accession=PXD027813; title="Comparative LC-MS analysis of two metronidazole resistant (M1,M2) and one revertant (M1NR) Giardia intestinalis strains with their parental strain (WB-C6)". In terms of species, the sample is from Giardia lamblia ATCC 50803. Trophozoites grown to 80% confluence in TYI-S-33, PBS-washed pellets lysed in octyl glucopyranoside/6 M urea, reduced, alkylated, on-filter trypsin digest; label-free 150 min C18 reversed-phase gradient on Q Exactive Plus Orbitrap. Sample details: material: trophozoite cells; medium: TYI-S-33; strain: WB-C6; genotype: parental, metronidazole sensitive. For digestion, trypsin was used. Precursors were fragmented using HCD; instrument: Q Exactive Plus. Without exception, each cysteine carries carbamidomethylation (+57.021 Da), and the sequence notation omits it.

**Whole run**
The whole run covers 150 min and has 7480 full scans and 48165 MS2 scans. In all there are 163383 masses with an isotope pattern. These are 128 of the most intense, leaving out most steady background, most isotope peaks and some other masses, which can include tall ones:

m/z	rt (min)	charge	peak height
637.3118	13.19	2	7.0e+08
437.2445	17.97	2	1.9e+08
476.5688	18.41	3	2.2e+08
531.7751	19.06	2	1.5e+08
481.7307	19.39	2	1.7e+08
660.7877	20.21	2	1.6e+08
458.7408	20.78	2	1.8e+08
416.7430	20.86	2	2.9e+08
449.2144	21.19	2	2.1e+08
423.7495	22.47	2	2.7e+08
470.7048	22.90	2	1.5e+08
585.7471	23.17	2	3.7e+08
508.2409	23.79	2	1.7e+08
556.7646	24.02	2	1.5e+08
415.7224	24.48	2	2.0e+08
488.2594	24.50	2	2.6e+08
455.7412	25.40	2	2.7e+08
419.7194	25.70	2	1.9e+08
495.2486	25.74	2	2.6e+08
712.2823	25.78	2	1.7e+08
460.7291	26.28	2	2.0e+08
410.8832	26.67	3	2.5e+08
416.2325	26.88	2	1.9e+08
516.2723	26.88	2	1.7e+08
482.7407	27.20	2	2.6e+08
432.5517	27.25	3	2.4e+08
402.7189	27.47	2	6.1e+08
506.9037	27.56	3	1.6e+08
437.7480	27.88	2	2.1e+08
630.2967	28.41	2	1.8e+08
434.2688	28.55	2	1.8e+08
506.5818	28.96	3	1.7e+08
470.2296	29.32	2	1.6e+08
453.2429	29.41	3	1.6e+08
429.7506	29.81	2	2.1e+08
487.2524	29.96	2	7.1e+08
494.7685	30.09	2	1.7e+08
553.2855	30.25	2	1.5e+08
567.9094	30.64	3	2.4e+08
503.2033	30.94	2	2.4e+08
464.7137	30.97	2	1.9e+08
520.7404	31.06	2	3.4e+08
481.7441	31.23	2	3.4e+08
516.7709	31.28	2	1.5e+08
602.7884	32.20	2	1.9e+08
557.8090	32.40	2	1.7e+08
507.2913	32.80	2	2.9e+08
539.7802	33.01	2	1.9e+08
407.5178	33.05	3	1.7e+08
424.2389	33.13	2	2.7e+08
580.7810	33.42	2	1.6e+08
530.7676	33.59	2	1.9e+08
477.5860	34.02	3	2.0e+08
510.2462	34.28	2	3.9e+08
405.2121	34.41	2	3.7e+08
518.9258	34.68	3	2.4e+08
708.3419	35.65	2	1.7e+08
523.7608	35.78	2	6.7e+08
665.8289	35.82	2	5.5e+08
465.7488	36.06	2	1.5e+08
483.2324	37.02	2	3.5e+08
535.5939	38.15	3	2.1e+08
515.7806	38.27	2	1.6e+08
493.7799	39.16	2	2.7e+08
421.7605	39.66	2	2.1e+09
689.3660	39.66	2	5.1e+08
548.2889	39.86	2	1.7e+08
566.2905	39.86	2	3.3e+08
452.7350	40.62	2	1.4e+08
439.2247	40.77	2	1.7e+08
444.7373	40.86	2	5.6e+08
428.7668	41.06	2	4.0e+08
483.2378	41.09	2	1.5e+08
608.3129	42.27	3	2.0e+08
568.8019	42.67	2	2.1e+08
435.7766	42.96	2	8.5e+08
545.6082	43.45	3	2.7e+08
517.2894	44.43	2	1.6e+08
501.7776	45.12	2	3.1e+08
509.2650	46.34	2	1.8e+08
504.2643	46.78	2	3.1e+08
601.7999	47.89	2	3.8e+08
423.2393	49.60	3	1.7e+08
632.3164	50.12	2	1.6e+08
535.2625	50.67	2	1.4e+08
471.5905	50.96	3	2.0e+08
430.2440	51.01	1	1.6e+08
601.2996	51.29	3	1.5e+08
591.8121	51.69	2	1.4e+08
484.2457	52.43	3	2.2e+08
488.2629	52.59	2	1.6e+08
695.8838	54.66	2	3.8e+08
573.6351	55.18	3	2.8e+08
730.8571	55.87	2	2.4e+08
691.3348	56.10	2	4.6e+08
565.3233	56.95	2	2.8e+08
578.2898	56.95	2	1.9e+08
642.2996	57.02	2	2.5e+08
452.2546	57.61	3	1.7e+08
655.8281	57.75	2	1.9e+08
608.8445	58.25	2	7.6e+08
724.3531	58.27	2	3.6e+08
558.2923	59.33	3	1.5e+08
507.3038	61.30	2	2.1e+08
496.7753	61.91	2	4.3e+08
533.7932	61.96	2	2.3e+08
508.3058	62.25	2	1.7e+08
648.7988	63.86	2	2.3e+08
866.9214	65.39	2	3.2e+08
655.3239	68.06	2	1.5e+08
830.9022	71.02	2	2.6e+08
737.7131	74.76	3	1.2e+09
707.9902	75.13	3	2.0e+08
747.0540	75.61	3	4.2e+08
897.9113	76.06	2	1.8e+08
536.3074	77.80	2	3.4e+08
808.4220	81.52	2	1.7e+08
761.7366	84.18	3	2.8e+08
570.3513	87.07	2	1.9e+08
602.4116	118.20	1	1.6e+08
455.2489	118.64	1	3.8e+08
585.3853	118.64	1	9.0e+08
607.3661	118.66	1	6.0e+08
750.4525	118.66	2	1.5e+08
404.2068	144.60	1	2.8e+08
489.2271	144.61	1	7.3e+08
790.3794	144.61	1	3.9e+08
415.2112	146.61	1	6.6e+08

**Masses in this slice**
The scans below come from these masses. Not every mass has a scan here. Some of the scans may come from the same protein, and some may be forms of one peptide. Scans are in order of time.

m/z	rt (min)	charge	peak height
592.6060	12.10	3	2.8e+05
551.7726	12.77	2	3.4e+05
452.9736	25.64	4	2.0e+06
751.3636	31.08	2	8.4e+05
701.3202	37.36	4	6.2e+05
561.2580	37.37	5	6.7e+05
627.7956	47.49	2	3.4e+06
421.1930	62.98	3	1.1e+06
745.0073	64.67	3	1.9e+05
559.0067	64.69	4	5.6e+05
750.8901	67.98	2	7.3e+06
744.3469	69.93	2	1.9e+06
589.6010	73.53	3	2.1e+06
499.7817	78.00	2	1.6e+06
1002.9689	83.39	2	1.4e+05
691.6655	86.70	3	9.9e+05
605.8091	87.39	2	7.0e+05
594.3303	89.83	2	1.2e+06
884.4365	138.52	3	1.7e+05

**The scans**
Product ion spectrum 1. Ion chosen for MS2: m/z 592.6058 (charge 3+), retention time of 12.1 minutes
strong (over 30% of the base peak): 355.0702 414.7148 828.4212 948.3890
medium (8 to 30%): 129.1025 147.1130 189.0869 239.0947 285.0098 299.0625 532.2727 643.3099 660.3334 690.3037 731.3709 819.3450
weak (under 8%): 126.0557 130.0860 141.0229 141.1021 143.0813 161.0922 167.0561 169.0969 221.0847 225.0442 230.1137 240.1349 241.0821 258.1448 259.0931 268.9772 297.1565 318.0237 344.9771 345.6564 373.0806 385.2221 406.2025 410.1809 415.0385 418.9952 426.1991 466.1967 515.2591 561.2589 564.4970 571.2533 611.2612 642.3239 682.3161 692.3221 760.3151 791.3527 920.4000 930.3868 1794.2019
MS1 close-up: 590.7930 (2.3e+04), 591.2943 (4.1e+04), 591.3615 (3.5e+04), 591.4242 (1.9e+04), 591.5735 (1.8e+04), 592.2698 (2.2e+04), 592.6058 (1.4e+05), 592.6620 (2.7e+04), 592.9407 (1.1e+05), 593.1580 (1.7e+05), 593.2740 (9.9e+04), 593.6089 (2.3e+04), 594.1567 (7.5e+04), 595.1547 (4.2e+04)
Top hit: STDRTEEEPAQEQQK
Probability correct: 99%
Peak assignments: y1-H2O (129.1025) | y1-NH3 (130.0860) | int. PA-CO (141.1021) | y1 (147.1130) | a2 (161.0922) | int. PA (169.0969) | b2 (189.0869) | int. EE-H2O (241.0821) | y2-NH3 (258.1448) | int. EE (259.0931) | int. PAQ (297.1565) | b6²⁺ (345.6564) | y3-H2O (385.2221) | y7-NH3²⁺ (406.2025) | b7²⁺ (410.1809) | y7²⁺ (414.7148) | int. EPAQ (426.1991) | y4 (532.2727) | b5 (561.2589) | y5-H2O (642.3239) | y5-NH3 (643.3099) | y5 (660.3334) | int. PAQEQQ (682.3161) | b6 (690.3037) | y6 (731.3709) | a7 (791.3527) | b7 (819.3450) | y7 (828.4212) | a8 (920.4000) | b8-H2O (930.3868) | b8 (948.3890)

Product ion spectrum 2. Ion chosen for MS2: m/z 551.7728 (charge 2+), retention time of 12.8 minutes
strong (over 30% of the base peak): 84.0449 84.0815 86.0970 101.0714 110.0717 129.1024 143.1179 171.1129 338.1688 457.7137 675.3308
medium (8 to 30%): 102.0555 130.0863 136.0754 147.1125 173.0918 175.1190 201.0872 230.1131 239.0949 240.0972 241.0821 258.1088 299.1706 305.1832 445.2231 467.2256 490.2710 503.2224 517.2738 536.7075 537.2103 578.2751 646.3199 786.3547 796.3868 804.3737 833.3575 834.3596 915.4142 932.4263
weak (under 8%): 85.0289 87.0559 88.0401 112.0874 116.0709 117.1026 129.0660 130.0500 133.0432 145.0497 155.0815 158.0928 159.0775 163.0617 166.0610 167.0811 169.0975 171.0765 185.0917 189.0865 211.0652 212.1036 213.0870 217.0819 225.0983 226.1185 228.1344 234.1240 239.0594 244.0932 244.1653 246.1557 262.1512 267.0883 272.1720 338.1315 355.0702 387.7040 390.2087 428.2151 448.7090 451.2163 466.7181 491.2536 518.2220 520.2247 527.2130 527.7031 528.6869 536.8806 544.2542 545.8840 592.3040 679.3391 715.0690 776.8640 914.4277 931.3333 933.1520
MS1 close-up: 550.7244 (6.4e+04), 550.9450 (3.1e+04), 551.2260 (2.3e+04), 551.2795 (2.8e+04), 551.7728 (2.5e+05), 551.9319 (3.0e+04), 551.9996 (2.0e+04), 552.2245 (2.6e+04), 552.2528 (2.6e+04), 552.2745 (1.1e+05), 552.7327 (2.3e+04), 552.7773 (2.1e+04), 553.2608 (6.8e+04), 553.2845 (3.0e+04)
Top hit: AVQEPSGEGTK
Probability correct: 99%
Peak assignments: imm(E-H2O) (84.0449) | imm(K-NH3) (84.0815) | imm(Q) (101.0714) | imm(E) (102.0555) | y1-H2O (129.1024) | y1-NH3 (130.0863) | a2 (143.1179) | y1 (147.1125) | b2 (171.1129) | int. GEG (244.0932) | b3 (299.1706) | y3 (305.1832) | y7²⁺ (338.1688) | b4 (428.2151) | y9-H2O²⁺ (457.7137) | y9²⁺ (466.7181) | y5 (491.2536) | y6 (578.2751) | y7 (675.3308) | y8-H2O (786.3547) | y8 (804.3737) | y9-H2O (914.4277) | y9-NH3 (915.4142) | y9 (932.4263)

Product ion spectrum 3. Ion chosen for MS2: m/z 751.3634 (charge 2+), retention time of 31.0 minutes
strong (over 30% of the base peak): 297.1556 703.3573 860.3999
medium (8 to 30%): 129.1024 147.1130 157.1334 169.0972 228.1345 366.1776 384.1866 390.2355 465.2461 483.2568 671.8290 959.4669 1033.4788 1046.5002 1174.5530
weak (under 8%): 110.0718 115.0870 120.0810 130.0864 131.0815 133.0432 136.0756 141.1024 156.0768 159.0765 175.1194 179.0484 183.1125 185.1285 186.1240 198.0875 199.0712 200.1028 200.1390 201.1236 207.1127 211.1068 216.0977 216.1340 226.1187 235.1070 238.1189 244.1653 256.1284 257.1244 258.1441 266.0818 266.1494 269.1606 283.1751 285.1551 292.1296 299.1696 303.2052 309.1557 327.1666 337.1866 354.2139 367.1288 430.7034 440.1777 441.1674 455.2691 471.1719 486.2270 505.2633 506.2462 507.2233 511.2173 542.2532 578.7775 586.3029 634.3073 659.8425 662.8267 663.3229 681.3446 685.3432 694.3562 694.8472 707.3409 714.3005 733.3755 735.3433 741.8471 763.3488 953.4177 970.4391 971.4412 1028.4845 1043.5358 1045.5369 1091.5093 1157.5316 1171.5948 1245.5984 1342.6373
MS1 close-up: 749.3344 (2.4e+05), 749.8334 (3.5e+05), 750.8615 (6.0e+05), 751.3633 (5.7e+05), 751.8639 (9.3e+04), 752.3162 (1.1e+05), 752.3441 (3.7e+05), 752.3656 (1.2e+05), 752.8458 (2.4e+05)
Top hit: SAPAQSVPEEDSGVK selected as M+1
Probability correct: 99%
Peak assignments: y1-H2O (129.1024) | y1-NH3 (130.0864) | a2 (131.0815) | y1 (147.1130) | b2 (159.0765) | a3 (228.1345) | b3-H2O (238.1189) | b3 (256.1284) | int. PAQ (297.1556) | a4 (299.1696) | y3 (303.2052) | b4-H2O (309.1557) | b4 (327.1666) | int. PAQS (384.1866) | y4 (390.2355) | y8²⁺ (430.7034) | int. PEED (471.1719) | int. PAQSV (483.2568) | y5 (505.2633) | b6 (542.2532) | y11-H2O²⁺ (578.7775) | y6 (634.3073) | y13-H2O²⁺ (662.8267) | y13-NH3²⁺ (663.3229) | y13²⁺ (671.8290) | y14²⁺ (707.3409) | y7 (763.3488) | y8 (860.3999) | y9 (959.4669) | y10-H2O (1028.4845) | y10 (1046.5002) | y11-NH3 (1157.5316) | y11 (1174.5530) | y12 (1245.5984) | y13 (1342.6373)

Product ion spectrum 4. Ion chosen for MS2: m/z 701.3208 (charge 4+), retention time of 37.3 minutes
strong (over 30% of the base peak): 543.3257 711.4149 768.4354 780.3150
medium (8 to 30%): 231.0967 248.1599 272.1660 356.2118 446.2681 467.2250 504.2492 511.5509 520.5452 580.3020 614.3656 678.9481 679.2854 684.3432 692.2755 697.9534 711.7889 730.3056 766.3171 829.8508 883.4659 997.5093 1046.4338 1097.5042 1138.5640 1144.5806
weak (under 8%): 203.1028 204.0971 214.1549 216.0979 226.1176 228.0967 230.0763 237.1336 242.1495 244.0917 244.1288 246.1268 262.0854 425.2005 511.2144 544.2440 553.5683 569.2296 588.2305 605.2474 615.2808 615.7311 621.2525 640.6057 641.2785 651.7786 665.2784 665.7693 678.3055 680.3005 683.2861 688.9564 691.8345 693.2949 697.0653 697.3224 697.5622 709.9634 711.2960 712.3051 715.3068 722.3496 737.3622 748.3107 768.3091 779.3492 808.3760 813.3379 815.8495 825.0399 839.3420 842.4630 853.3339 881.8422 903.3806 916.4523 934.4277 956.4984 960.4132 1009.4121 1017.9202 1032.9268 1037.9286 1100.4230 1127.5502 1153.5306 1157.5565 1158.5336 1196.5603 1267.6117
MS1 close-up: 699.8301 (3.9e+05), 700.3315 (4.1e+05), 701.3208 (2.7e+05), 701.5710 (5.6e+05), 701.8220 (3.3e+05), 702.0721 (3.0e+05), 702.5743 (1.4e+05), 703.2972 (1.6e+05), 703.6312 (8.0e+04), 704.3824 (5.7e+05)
Top hit: TEVHCANCGAHQGHVFNDGPAPTGLR
Probability correct: 99%
Peak assignments: a2 (203.1028) | int. GPA (226.1176) | int. ND (230.0763) | b2 (231.0967) | int. VH (237.1336) | y5²⁺ (272.1660) | y7²⁺ (356.2118) | y4 (446.2681) | b4 (467.2250) | b14³⁺ (520.5452) | y5 (543.3257) | b15³⁺ (553.5683) | y6 (614.3656) | b17³⁺ (640.6057) | b18³⁺ (678.9481) | b18³⁺ isotope (679.2854) | p-NH3⁴⁺ (697.0653) | b19³⁺ (697.9534) | y7 (711.4149) | b13²⁺ (711.7889) | b20³⁺ (730.3056) | y8 (768.4354) | y22³⁺ (779.3492) | b14²⁺ (780.3150) | y23³⁺ (825.0399) | b15²⁺ (829.8508) | y9 (883.4659) | b16²⁺ (903.3806) | b17²⁺ (960.4132) | y10 (997.5093) | b18-NH3²⁺ (1009.4121) | b18²⁺ (1017.9202) | b19-NH3²⁺ (1037.9286) | b19²⁺ (1046.4338) | b10 (1100.4230) | y11-NH3 (1127.5502) | y11 (1144.5806)

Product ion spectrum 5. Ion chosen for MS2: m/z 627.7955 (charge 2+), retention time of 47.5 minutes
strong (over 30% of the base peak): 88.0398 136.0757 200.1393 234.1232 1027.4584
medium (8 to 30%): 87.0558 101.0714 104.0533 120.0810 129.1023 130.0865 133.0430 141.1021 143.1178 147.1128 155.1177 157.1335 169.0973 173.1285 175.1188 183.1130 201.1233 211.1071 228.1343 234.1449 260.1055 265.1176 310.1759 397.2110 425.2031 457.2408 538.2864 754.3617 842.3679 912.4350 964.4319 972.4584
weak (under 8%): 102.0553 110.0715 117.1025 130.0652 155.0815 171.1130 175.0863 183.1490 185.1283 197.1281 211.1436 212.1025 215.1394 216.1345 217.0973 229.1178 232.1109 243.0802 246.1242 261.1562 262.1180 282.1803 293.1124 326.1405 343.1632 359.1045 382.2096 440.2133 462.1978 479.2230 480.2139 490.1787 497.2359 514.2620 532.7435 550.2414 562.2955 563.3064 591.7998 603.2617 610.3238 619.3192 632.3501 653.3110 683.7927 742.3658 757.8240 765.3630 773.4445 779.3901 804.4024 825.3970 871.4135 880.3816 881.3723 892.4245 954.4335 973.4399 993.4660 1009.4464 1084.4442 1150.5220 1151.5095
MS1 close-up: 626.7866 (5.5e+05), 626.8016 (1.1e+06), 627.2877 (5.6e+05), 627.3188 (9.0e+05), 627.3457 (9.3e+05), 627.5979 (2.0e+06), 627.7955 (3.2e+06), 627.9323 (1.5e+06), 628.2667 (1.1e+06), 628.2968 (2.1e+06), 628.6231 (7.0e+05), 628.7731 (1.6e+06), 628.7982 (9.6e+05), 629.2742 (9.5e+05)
Top hit: NLDSATDIDYK
Probability correct: 99%
Peak assignments: a1 (87.0558) | imm(D) (88.0398) | y1-H2O (129.1023) | y1-NH3 (130.0865) | imm(Y) (136.0757) | y1 (147.1128) | a2 (200.1393) | b2-NH3 (211.1071) | b2 (228.1343) | y2 (310.1759) | b3 (343.1632) | y3 (425.2031) | y4 (538.2864) | y5 (653.3110) | y6 (754.3617) | y7 (825.3970) | y8 (912.4350) | y9-H2O (1009.4464) | y9 (1027.4584)

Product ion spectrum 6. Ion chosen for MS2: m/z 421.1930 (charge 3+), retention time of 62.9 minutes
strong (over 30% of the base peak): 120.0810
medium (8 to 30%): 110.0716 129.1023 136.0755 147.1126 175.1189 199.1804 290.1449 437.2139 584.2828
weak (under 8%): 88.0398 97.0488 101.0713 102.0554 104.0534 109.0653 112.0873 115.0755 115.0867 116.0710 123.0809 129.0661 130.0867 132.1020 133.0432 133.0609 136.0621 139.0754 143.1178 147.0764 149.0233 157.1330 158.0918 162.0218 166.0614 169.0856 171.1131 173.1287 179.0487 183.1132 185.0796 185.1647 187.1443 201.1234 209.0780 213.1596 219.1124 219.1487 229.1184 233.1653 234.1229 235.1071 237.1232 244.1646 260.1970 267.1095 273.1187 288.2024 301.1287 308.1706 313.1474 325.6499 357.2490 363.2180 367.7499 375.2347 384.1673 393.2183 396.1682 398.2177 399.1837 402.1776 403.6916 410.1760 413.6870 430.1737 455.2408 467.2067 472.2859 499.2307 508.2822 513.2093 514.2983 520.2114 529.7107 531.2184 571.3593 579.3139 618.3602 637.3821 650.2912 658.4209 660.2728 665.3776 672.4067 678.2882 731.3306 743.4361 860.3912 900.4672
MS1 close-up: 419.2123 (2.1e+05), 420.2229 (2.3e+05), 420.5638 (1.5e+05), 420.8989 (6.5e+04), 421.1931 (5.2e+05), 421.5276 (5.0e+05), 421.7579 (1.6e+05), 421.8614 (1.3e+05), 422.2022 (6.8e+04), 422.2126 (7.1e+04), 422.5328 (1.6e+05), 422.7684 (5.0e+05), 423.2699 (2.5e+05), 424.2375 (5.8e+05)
Top hit: TYHEFFFDR
Probability correct: 99%
Peak assignments: imm(D) (88.0398) | imm(E) (102.0554) | imm(H) (110.0716) | imm(R-NH3) (112.0873) | imm(F) (120.0810) | imm(Y) (136.0755) | y1-NH3 (158.0918) | y1 (175.1189) | y3²⁺ (219.1124) | a2 (237.1232) | int. HE (267.1095) | y2-NH3 (273.1187) | y2 (290.1449) | int. YH (301.1287) | b3-H2O (384.1673) | b3 (402.1776) | int. YHE (430.1737) | y3 (437.2139) | y7²⁺ (499.2307) | b4-H2O (513.2093) | b4 (531.2184) | y4 (584.2828) | a5 (650.2912) | b5-H2O (660.2728) | b5 (678.2882) | y6 (860.3912)

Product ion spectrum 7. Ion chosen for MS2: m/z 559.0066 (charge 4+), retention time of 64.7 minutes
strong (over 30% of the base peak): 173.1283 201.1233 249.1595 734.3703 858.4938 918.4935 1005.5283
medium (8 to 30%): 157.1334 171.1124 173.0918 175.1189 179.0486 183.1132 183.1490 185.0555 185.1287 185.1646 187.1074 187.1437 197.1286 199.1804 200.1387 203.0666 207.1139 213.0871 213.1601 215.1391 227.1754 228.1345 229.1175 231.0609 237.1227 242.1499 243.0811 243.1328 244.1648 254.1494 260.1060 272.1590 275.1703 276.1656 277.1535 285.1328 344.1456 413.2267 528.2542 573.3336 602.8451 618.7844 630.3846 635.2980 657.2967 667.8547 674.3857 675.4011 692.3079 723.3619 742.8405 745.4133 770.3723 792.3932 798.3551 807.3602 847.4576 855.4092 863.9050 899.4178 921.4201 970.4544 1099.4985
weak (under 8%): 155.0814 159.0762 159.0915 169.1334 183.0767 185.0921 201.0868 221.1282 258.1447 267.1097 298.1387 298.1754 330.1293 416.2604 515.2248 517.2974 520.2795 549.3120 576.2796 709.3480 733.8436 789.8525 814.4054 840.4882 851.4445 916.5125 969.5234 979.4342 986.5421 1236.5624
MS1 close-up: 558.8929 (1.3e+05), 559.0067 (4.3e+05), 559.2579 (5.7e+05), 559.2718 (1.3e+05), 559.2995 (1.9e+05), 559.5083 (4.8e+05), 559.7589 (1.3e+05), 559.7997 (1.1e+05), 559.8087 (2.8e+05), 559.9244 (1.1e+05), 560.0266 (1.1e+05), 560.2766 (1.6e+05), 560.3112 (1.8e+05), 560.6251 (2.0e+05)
Top hit: YIDDIETFHEAELEDHTR
Probability correct: 99%
Peak assignments: y1 (175.1189) | y3²⁺ (207.1139) | a2 (249.1595) | y2 (276.1656) | b2 (277.1535) | int. EAE (330.1293) | int. IDD (344.1456) | y3 (413.2267) | int. ETFH (515.2248) | y4 (528.2542) | y14³⁺ (576.2796) | y10²⁺ (618.7844) | y5 (657.2967) | y11²⁺ (692.3079) | y12-H2O²⁺ (733.8436) | y12²⁺ (742.8405) | y6 (770.3723) | y13-H2O²⁺ (798.3551) | y13²⁺ (807.3602) | y14²⁺ (863.9050) | y7 (899.4178) | y15²⁺ (921.4201) | y8 (970.4544) | b16²⁺ (979.4342) | y9 (1099.4985) | y10 (1236.5624)
Looks chimeric with: ISAIVDEFPK, charge 2, m/z 559.81; its peaks: b2 (201.1233) | y2 (244.1648) | b3 (272.1590) | y4 (520.2795) | y5 (635.2980) | y6 (734.3703) | y7 (847.4576) | y8 (918.4935) | y9 (1005.5283)

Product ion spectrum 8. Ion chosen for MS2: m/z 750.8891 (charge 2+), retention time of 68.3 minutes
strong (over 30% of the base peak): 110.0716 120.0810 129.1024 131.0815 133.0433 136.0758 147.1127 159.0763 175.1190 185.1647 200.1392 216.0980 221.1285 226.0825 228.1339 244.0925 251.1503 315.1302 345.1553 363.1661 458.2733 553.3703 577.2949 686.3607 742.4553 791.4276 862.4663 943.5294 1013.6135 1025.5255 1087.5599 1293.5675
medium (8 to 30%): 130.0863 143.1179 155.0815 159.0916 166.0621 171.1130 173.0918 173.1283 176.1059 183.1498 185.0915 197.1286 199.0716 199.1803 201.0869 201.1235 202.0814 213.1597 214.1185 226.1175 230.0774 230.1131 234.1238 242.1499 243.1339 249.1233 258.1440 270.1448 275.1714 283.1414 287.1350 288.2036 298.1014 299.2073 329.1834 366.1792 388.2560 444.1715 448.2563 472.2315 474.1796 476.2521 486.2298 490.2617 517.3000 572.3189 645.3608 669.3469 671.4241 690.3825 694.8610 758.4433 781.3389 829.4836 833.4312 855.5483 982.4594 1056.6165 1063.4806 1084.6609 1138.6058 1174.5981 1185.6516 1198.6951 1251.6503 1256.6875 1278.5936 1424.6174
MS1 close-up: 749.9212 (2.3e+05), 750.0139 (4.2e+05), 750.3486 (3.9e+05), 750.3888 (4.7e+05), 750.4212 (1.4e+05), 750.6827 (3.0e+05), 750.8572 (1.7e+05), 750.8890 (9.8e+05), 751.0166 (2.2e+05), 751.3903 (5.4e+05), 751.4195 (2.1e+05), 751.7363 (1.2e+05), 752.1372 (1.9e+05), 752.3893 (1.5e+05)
Top hit: FTNLYATLSSQQK
Probability correct: 99%
Peak assignments: imm(F) (120.0810) | y1-H2O (129.1024) | y1-NH3 (130.0863) | imm(Y) (136.0758) | y1 (147.1127) | a2 (221.1285) | b2 (249.1233) | y2-NH3 (258.1440) | y2 (275.1714) | int. TNL (329.1834) | b3-H2O (345.1553) | b3 (363.1661) | a4 (448.2563) | b4 (476.2521) | y4 (490.2617) | y5 (577.2949) | y6 (690.3825) | y7 (791.4276) | y8 (862.4663) | y9 (1025.5255) | y10 (1138.6058)
Looks chimeric with: NEAELNALQELQK, charge 2, m/z 750.39; its peaks: b2 (244.0925) | b3 (315.1302) | y3 (388.2560) | b4 (444.1715) | y4 (517.3000) | y5 (645.3608) | y6 (758.4433) | y7 (829.4836) | y10 (1185.6516) | y11 (1256.6875)

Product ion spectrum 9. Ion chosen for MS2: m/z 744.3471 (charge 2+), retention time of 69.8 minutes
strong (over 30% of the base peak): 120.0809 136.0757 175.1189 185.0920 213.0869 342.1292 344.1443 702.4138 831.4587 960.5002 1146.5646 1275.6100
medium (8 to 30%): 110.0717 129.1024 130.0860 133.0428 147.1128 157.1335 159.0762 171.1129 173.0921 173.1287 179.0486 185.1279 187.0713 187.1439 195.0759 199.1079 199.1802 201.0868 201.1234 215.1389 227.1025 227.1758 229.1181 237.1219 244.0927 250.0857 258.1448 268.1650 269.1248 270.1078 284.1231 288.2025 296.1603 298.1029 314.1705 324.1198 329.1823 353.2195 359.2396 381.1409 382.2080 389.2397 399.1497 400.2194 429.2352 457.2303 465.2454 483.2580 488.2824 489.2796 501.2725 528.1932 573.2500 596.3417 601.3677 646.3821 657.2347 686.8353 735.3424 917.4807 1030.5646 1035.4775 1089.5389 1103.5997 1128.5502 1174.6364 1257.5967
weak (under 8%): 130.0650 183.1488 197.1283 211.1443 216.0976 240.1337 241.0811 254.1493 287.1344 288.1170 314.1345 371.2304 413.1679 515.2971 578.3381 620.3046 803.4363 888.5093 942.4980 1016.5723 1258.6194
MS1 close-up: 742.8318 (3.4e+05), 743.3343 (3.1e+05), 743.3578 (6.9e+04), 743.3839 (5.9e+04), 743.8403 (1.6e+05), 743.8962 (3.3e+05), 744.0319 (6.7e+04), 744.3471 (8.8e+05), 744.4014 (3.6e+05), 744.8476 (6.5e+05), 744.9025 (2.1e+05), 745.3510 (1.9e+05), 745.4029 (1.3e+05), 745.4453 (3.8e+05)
Top hit: DPEGEEETLEALR
Probability correct: 50%
Other possibilities: DPEGEEETIEALR (50%)
Leucine and isoleucine cannot be told apart here.
Peak assignments (best match): int. AL-CO (157.1335) | int. EG-CO (159.0762) | int. EA-CO (173.0921) | y1 (175.1189) | a2 (185.0920) | int. AL (185.1279) | int. EG (187.0713) | int. TL-CO (187.1439) | b2-H2O (195.0759) | int. TL-H2O (197.1283) | int. PE-CO (199.1079) | int. EA (201.0868) | b2 (213.0869) | int. TL (215.1389) | int. PE (227.1025) | int. PEG (284.1231) | y2 (288.2025) | int. LEA-H2O (296.1603) | a3 (314.1345) | int. LEA (314.1705) | b3-H2O (324.1198) | b3 (342.1292) | y3 (359.2396) | b4-H2O (381.1409) | b4 (399.1497) | int. PEGE (413.1679) | y4 (488.2824) | b5 (528.1932) | y5 (601.3677) | b6 (657.2347) | y12²⁺ (686.8353) | y6 (702.4138) | p-H2O²⁺ (735.3424) | y7 (831.4587) | y8 (960.5002) | y9 (1089.5389) | y10-H2O (1128.5502) | y10 (1146.5646) | y11-H2O (1257.5967) | y11 (1275.6100)

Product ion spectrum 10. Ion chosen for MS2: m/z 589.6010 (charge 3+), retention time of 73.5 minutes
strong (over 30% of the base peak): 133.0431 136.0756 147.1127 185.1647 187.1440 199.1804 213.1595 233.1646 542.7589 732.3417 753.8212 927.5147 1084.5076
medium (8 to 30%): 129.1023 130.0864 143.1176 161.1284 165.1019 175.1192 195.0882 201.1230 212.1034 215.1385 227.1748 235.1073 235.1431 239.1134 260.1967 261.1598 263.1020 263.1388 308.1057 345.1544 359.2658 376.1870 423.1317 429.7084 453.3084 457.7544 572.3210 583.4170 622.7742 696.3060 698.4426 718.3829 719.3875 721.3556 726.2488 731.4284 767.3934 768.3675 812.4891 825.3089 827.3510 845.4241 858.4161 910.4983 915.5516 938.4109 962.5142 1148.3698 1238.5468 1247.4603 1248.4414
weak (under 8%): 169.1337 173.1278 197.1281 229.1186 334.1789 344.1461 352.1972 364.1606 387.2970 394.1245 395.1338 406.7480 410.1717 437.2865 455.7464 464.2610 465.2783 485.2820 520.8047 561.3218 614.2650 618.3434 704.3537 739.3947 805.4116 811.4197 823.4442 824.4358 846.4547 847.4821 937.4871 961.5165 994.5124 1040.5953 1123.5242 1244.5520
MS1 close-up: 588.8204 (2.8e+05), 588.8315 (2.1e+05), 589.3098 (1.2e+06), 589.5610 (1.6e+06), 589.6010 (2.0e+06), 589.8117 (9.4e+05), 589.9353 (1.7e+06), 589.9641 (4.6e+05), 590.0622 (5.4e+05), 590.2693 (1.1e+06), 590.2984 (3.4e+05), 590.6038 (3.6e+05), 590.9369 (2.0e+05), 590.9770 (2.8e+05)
Top hit: LFDFCPEHCSDVLK
Probability correct: 99%
Peak assignments: y1-H2O (129.1023) | y1-NH3 (130.0864) | imm(C(cam)) (133.0431) | y1 (147.1127) | a2 (233.1646) | y2 (260.1967) | b2 (261.1598) | y3 (359.2658) | int. PEH (364.1606) | b3 (376.1870) | int. FDF (410.1717) | int. DFC (423.1317) | y7²⁺ (429.7084) | y9²⁺ (542.7589) | y5 (561.3218) | y10-NH3²⁺ (614.2650) | y10²⁺ (622.7742) | y11²⁺ (696.3060) | y6 (721.3556) | int. PEHCSD (726.2488) | y12²⁺ (753.8212) | y13²⁺ (827.3510) | y7 (858.4161) | y9 (1084.5076)

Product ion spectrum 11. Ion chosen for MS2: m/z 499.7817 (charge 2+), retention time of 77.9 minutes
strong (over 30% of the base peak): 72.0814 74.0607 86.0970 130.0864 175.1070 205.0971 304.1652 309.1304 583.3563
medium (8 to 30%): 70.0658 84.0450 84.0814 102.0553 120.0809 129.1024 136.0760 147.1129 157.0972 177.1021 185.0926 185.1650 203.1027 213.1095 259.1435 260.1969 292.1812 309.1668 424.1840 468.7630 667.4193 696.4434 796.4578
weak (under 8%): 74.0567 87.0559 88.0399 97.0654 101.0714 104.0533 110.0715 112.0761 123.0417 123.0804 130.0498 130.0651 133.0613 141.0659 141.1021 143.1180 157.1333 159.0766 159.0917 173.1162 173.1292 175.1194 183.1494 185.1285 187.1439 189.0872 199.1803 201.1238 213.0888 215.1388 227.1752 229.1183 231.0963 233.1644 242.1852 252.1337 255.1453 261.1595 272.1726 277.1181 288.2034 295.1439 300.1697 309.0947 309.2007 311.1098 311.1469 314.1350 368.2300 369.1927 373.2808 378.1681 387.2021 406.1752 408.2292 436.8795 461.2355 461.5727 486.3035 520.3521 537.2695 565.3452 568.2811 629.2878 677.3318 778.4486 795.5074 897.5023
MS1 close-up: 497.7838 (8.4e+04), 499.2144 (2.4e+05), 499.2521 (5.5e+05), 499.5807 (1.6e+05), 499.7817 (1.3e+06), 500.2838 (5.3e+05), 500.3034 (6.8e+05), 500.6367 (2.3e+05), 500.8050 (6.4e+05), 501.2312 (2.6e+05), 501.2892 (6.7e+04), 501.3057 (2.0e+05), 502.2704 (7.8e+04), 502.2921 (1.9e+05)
Top hit: TTEFFLLK
Probability correct: 99%
Peak assignments: a1 (74.0607) | imm(E-H2O) (84.0450) | imm(K-NH3) (84.0814) | imm(L/I) (86.0970) | imm(E) (102.0553) | imm(F) (120.0809) | y1-H2O (129.1024) | y1-NH3 (130.0864) | y1 (147.1129) | a2 (175.1070) | b2-H2O (185.0926) | b2 (203.1027) | y2-H2O (242.1852) | y2 (260.1969) | b3-H2O (314.1350) | y3 (373.2808) | int. TEF (378.1681) | int. EFF-H2O (406.1752) | int. FFL (408.2292) | int. EFF (424.1840) | y4 (520.3521) | int. EFFL (537.2695) | y5 (667.4193) | y6-H2O (778.4486) | y6 (796.4578) | y7 (897.5023)
Looks chimeric with: GFVIPTLPR, charge 2, m/z 500.30; its peaks: y1 (175.1194) | b2 (205.0971) | y2 (272.1726) | b3 (304.1652) | y4 (486.3035) | y5 (583.3563) | y6 (696.4434) | y7 (795.5074)

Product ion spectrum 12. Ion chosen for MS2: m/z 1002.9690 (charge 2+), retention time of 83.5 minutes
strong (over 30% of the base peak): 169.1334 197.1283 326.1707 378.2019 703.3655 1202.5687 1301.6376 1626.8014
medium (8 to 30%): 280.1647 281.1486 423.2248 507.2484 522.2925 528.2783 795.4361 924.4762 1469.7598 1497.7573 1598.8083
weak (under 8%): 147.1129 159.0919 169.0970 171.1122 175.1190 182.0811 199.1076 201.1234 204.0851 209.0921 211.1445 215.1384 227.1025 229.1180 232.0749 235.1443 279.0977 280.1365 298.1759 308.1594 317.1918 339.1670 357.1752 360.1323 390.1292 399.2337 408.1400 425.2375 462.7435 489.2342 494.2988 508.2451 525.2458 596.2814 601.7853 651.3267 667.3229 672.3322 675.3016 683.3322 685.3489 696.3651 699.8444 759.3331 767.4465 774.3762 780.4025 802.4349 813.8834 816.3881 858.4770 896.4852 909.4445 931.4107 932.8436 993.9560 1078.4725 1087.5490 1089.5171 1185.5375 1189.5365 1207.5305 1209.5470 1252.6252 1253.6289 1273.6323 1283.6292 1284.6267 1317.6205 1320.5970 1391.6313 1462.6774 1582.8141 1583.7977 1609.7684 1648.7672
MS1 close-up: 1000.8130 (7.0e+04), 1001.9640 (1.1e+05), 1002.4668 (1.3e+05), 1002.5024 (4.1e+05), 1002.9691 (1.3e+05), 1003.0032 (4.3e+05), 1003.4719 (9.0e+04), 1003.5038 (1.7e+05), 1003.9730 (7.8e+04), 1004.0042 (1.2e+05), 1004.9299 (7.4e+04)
Top hit: TPGTWAALEFDGSPEEAAR
Probability correct: 90%
Peak assignments: imm(W) (159.0919) | a2 (171.1122) | y1 (175.1190) | b2 (199.1076) | y3 (317.1918) | b4-H2O (339.1670) | b4 (357.1752) | b5-H2O (525.2458) | b6-H2O (596.2814) | b7-H2O (667.3229) | y6 (672.3322) | b8-H2O (780.4025) | y8 (816.3881) | b9-H2O (909.4445) | y9 (931.4107) | p-H2O²⁺ (993.9560) | y10 (1078.4725) | b11 (1189.5365) | y11 (1207.5305) | y12 (1320.5970) | y13 (1391.6313) | y14 (1462.6774) | y15 (1648.7672)

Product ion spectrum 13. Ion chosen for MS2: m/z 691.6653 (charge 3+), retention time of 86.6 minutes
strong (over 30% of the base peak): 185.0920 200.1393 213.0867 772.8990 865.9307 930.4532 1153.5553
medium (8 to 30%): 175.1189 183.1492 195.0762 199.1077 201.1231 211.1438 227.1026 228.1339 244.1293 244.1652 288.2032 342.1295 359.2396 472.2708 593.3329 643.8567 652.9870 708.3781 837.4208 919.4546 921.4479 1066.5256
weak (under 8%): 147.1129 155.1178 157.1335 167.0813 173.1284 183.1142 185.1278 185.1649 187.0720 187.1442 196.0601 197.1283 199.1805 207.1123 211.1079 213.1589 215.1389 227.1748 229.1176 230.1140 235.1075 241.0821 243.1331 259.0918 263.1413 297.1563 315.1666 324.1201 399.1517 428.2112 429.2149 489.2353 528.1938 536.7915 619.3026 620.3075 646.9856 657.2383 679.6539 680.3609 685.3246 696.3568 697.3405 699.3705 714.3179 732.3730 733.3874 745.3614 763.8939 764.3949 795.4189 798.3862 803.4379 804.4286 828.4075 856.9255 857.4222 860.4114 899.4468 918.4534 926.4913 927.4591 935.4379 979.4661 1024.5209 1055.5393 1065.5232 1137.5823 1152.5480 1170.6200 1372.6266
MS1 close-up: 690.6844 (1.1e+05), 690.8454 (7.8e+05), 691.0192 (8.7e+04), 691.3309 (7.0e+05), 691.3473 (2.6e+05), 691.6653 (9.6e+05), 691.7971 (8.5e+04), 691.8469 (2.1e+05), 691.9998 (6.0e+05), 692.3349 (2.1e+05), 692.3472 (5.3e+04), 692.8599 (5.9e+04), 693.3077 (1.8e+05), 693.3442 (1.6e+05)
Top hit: DPEGEEETLEALREDALR selected as M+1
Probability correct: 99%
Peak assignments: int. AL-CO (157.1335) | y1 (175.1189) | a2 (185.0920) | int. AL (185.1278) | int. EG (187.0720) | int. TL-CO (187.1442) | b2-H2O (195.0762) | int. TL-H2O (197.1283) | int. PE-CO (199.1077) | b2 (213.0867) | int. TL (215.1389) | int. PE (227.1026) | int. EE-H2O (241.0821) | int. LE (243.1331) | int. EE (259.0918) | y2 (288.2032) | b3-H2O (324.1201) | b3 (342.1295) | y3 (359.2396) | b4 (399.1517) | y8²⁺ (472.2708) | b5 (528.1938) | y9²⁺ (536.7915) | y10²⁺ (593.3329) | y11²⁺ (643.8567) | y17³⁺ (652.9870) | b6 (657.2383) | p-H2O³⁺ (685.3246) | y12-H2O²⁺ (699.3705) | y12²⁺ (708.3781) | y13-H2O²⁺ (763.8939) | y13-H2O²⁺ isotope (764.3949) | y13²⁺ (772.8990) | y14-H2O²⁺ (828.4075) | y14²⁺ (837.4208) | y15-H2O²⁺ (856.9255) | y15-NH3²⁺ (857.4222) | y15²⁺ (865.9307) | y16-H2O²⁺ (921.4479) | y16²⁺ (930.4532) | y9-NH3 (1055.5393)

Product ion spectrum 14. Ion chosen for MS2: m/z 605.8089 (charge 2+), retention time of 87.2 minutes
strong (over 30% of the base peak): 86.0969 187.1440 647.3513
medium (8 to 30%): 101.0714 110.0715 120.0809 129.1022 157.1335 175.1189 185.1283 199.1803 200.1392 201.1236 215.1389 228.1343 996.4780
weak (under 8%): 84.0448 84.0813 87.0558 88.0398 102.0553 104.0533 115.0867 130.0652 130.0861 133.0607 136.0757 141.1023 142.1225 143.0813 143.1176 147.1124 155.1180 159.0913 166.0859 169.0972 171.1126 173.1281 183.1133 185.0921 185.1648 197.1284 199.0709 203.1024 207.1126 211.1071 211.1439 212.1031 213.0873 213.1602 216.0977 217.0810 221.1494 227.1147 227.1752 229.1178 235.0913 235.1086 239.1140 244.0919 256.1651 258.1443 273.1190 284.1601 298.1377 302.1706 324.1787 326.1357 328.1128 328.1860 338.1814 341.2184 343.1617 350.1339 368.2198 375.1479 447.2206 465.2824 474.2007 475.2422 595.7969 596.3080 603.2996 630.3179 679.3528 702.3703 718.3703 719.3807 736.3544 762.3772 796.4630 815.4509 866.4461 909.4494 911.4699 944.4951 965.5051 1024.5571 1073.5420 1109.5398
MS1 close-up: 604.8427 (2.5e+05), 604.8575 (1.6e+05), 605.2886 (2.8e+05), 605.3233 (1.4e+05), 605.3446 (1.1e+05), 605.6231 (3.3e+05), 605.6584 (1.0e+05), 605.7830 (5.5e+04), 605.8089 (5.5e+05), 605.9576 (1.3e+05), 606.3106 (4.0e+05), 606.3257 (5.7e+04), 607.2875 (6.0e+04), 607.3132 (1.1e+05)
Top hit: TISFDPLFDR
Probability correct: 99%
Peak assignments: imm(L/I) (86.0969) | imm(D) (88.0398) | imm(F) (120.0809) | int. IS-CO (173.1281) | y1 (175.1189) | int. IS-H2O (183.1133) | int. DP-CO (185.0921) | a2 (187.1440) | b2-H2O (197.1284) | int. IS (201.1236) | int. SF-CO (207.1126) | int. PL (211.1439) | int. DP (213.0873) | b2 (215.1389) | int. SF (235.1086) | y2-NH3 (273.1190) | b3-H2O (284.1601) | b3 (302.1706) | y5²⁺ (324.1787) | int. SFD (350.1339) | y5-NH3 (630.3179) | y5 (647.3513) | y6 (762.3772) | y7 (909.4494) | y8 (996.4780)
Looks chimeric with: NLDPDWEEIVQHYR, charge 3, m/z 605.29; its peaks: b2 (228.1343) | y2 (338.1814) | b3 (343.1617) | y3 (475.2422) | y4 (603.2996) | y5 (702.3703) | y6 (815.4509) | y7 (944.4951) | y8 (1073.5420)

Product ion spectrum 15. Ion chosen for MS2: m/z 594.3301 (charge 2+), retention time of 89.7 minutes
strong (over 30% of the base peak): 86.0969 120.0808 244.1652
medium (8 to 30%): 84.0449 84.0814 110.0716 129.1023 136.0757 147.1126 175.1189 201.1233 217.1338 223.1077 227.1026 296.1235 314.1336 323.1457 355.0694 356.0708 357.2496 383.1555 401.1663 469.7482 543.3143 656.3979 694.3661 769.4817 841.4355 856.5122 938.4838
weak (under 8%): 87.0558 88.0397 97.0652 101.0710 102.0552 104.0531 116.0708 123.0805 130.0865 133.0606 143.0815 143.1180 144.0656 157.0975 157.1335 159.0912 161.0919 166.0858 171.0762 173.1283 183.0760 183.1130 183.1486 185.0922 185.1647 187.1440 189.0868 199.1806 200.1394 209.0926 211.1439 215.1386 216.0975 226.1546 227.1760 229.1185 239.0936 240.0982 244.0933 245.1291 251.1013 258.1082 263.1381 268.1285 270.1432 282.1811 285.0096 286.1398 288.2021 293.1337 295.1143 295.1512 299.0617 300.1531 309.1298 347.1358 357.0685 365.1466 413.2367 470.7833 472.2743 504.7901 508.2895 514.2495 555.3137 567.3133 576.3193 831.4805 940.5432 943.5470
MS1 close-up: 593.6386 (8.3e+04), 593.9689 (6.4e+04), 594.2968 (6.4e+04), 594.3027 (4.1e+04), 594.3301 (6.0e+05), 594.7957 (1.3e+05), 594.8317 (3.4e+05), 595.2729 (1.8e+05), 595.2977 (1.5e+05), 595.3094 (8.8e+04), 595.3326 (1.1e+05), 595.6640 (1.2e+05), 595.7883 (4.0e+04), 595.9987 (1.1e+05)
Top hit: [Acetyl]-TTSSLIADLPK
Probability correct: 99%
Peak assignments: imm(K-NH3) (84.0814) | imm(L/I) (86.0969) | imm(D) (88.0397) | a1 (116.0708) | y1-H2O (129.1023) | y1-NH3 (130.0865) | b1 (144.0656) | y1 (147.1126) | y2-H2O (226.1546) | b2-H2O (227.1026) | y2 (244.1652) | int. IAD (300.1531) | b3-H2O (314.1336) | y3 (357.2496) | b4-H2O (401.1663) | int. LIAD (413.2367) | y4 (472.2743) | b5-H2O (514.2495) | y5 (543.3143) | y6 (656.3979) | y7 (769.4817) | y8 (856.5122) | y9 (943.5470)

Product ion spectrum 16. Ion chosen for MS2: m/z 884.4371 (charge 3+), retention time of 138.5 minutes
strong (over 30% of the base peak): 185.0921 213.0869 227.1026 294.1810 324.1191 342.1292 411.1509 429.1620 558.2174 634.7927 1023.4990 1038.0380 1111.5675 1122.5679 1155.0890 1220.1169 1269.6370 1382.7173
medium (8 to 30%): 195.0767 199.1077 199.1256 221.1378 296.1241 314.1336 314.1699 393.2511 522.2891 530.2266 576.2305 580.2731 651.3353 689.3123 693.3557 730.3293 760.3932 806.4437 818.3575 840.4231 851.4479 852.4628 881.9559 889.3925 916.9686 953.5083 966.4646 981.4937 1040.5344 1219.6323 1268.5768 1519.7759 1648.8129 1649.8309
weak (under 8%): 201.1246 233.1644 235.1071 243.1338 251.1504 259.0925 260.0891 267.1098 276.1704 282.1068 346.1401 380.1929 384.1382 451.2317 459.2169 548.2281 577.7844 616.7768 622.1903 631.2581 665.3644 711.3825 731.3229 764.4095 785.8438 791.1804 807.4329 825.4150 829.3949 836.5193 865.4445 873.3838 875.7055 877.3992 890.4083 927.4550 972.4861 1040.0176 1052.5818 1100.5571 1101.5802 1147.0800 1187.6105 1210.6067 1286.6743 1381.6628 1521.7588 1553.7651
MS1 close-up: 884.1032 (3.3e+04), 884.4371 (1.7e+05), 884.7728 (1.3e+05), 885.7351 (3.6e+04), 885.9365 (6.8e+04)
Top hit: DPESFLEALEHLFVGDSLEEVFK selected as M+1
Probability correct: 99%
Peak assignments: a2 (185.0921) | b2-H2O (195.0767) | int. PE-CO (199.1077) | int. SL (201.1246) | b2 (213.0869) | int. PE (227.1026) | int. SF (235.1071) | int. LE (243.1338) | int. HL (251.1504) | int. EE (259.0925) | int. GDS (260.0891) | int. EH (267.1098) | y2-H2O (276.1704) | y2 (294.1810) | a3 (314.1336) | int. LEA (314.1699) | b3-H2O (324.1191) | b3 (342.1292) | int. LEH (380.1929) | y3 (393.2511) | b4-H2O (411.1509) | b4 (429.1620) | int. ALEH (451.2317) | y4 (522.2891) | b5-H2O (558.2174) | b5 (576.2305) | b11²⁺ (634.7927) | y5 (651.3353) | b6 (689.3123) | y13²⁺ (760.3932) | y6 (764.4095) | b7 (818.3575) | y7 (851.4479) | b8 (889.3925) | y16²⁺ (916.9686) | y17-H2O²⁺ (972.4861) | y17²⁺ (981.4937) | y9 (1023.4990) | y18²⁺ (1038.0380) | y19²⁺ (1111.5675) | y10 (1122.5679) | y20²⁺ (1155.0890) | y21-H2O²⁺ (1210.6067) | b11 (1268.5768) | y11 (1269.6370) | b12 (1381.6628) | y12 (1382.7173) | y13 (1519.7759) | y14 (1648.8129)

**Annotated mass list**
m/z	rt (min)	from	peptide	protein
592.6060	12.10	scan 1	STDRTEEEPAQEQQK	Uncharacterized protein (A8BDG9)
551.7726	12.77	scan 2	AVQEPSGEGTK	Uncharacterized protein (A8BDG9)
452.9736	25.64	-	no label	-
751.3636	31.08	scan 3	SAPAQSVPEEDSGVK selected as M+1	Uncharacterized protein (A8BDG9)
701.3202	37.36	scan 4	TEVHCANCGAHQGHVFNDGPAPTGLR	Peptide-methionine (R)-S-oxide reductase (A8BI72)
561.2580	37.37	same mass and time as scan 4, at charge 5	TEVHCANCGAHQGHVFNDGPAPTGLR	Peptide-methionine (R)-S-oxide reductase (A8BI72)
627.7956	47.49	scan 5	NLDSATDIDYK	Eukaryotic initiation factor 5C (A8BL07)
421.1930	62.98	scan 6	TYHEFFFDR	Eukaryotic initiation factor 5C (A8BL07)
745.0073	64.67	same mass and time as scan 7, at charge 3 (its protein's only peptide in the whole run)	YIDDIETFHEAELEDHTR	Translation initiation factor (A8BBJ9) (rests on one peptide)
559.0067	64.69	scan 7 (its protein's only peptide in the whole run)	YIDDIETFHEAELEDHTR	Translation initiation factor (A8BBJ9) (rests on one peptide)
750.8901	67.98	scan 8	FTNLYATLSSQQK	Eukaryotic initiation factor 5C (A8BL07)
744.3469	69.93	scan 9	DPEGEEETLEALR (I or L uncertain)	Eukaryotic initiation factor 5C (A8BL07)
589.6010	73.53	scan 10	LFDFCPEHCSDVLK	Eukaryotic initiation factor 5C (A8BL07)
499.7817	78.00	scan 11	TTEFFLLK	Eukaryotic initiation factor 5C (A8BL07)
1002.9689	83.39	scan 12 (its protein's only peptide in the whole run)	TPGTWAALEFDGSPEEAAR	CS domain-containing protein (A0A644F7F0) (rests on one peptide)
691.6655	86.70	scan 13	DPEGEEETLEALREDALR selected as M+1	Eukaryotic initiation factor 5C (A8BL07)
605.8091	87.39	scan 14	TISFDPLFDR	Uncharacterized protein (A8BDG9)
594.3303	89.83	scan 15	[Acetyl]-TTSSLIADLPK	Peptide-methionine (R)-S-oxide reductase (A8BI72)
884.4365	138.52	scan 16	DPESFLEALEHLFVGDSLEEVFK selected as M+1	Eukaryotic initiation factor 5C (A8BL07)

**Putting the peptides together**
- Scans 1, 2, 3 and 14: 4 peptides of Uncharacterized protein (GL50803_0014950, A8BDG9). These scans cover residues 656-670, 693-717 and 910-920 of its 1097 residues.
- Scans 4 and 15: 2 peptides of Peptide-methionine (R)-S-oxide reductase (GL50803_005180, A8BI72). These scans cover residues 2-12 and 117-142 of its 158 residues.
- Scans 5, 6, 8, 9, 10, 11, 13 and 16: 8 peptides of Eukaryotic initiation factor 5C (GL50803_007522, A8BL07). These scans cover residues 26-68, 160-167, 187-199, 213-226 and 264-281 of its 410 residues.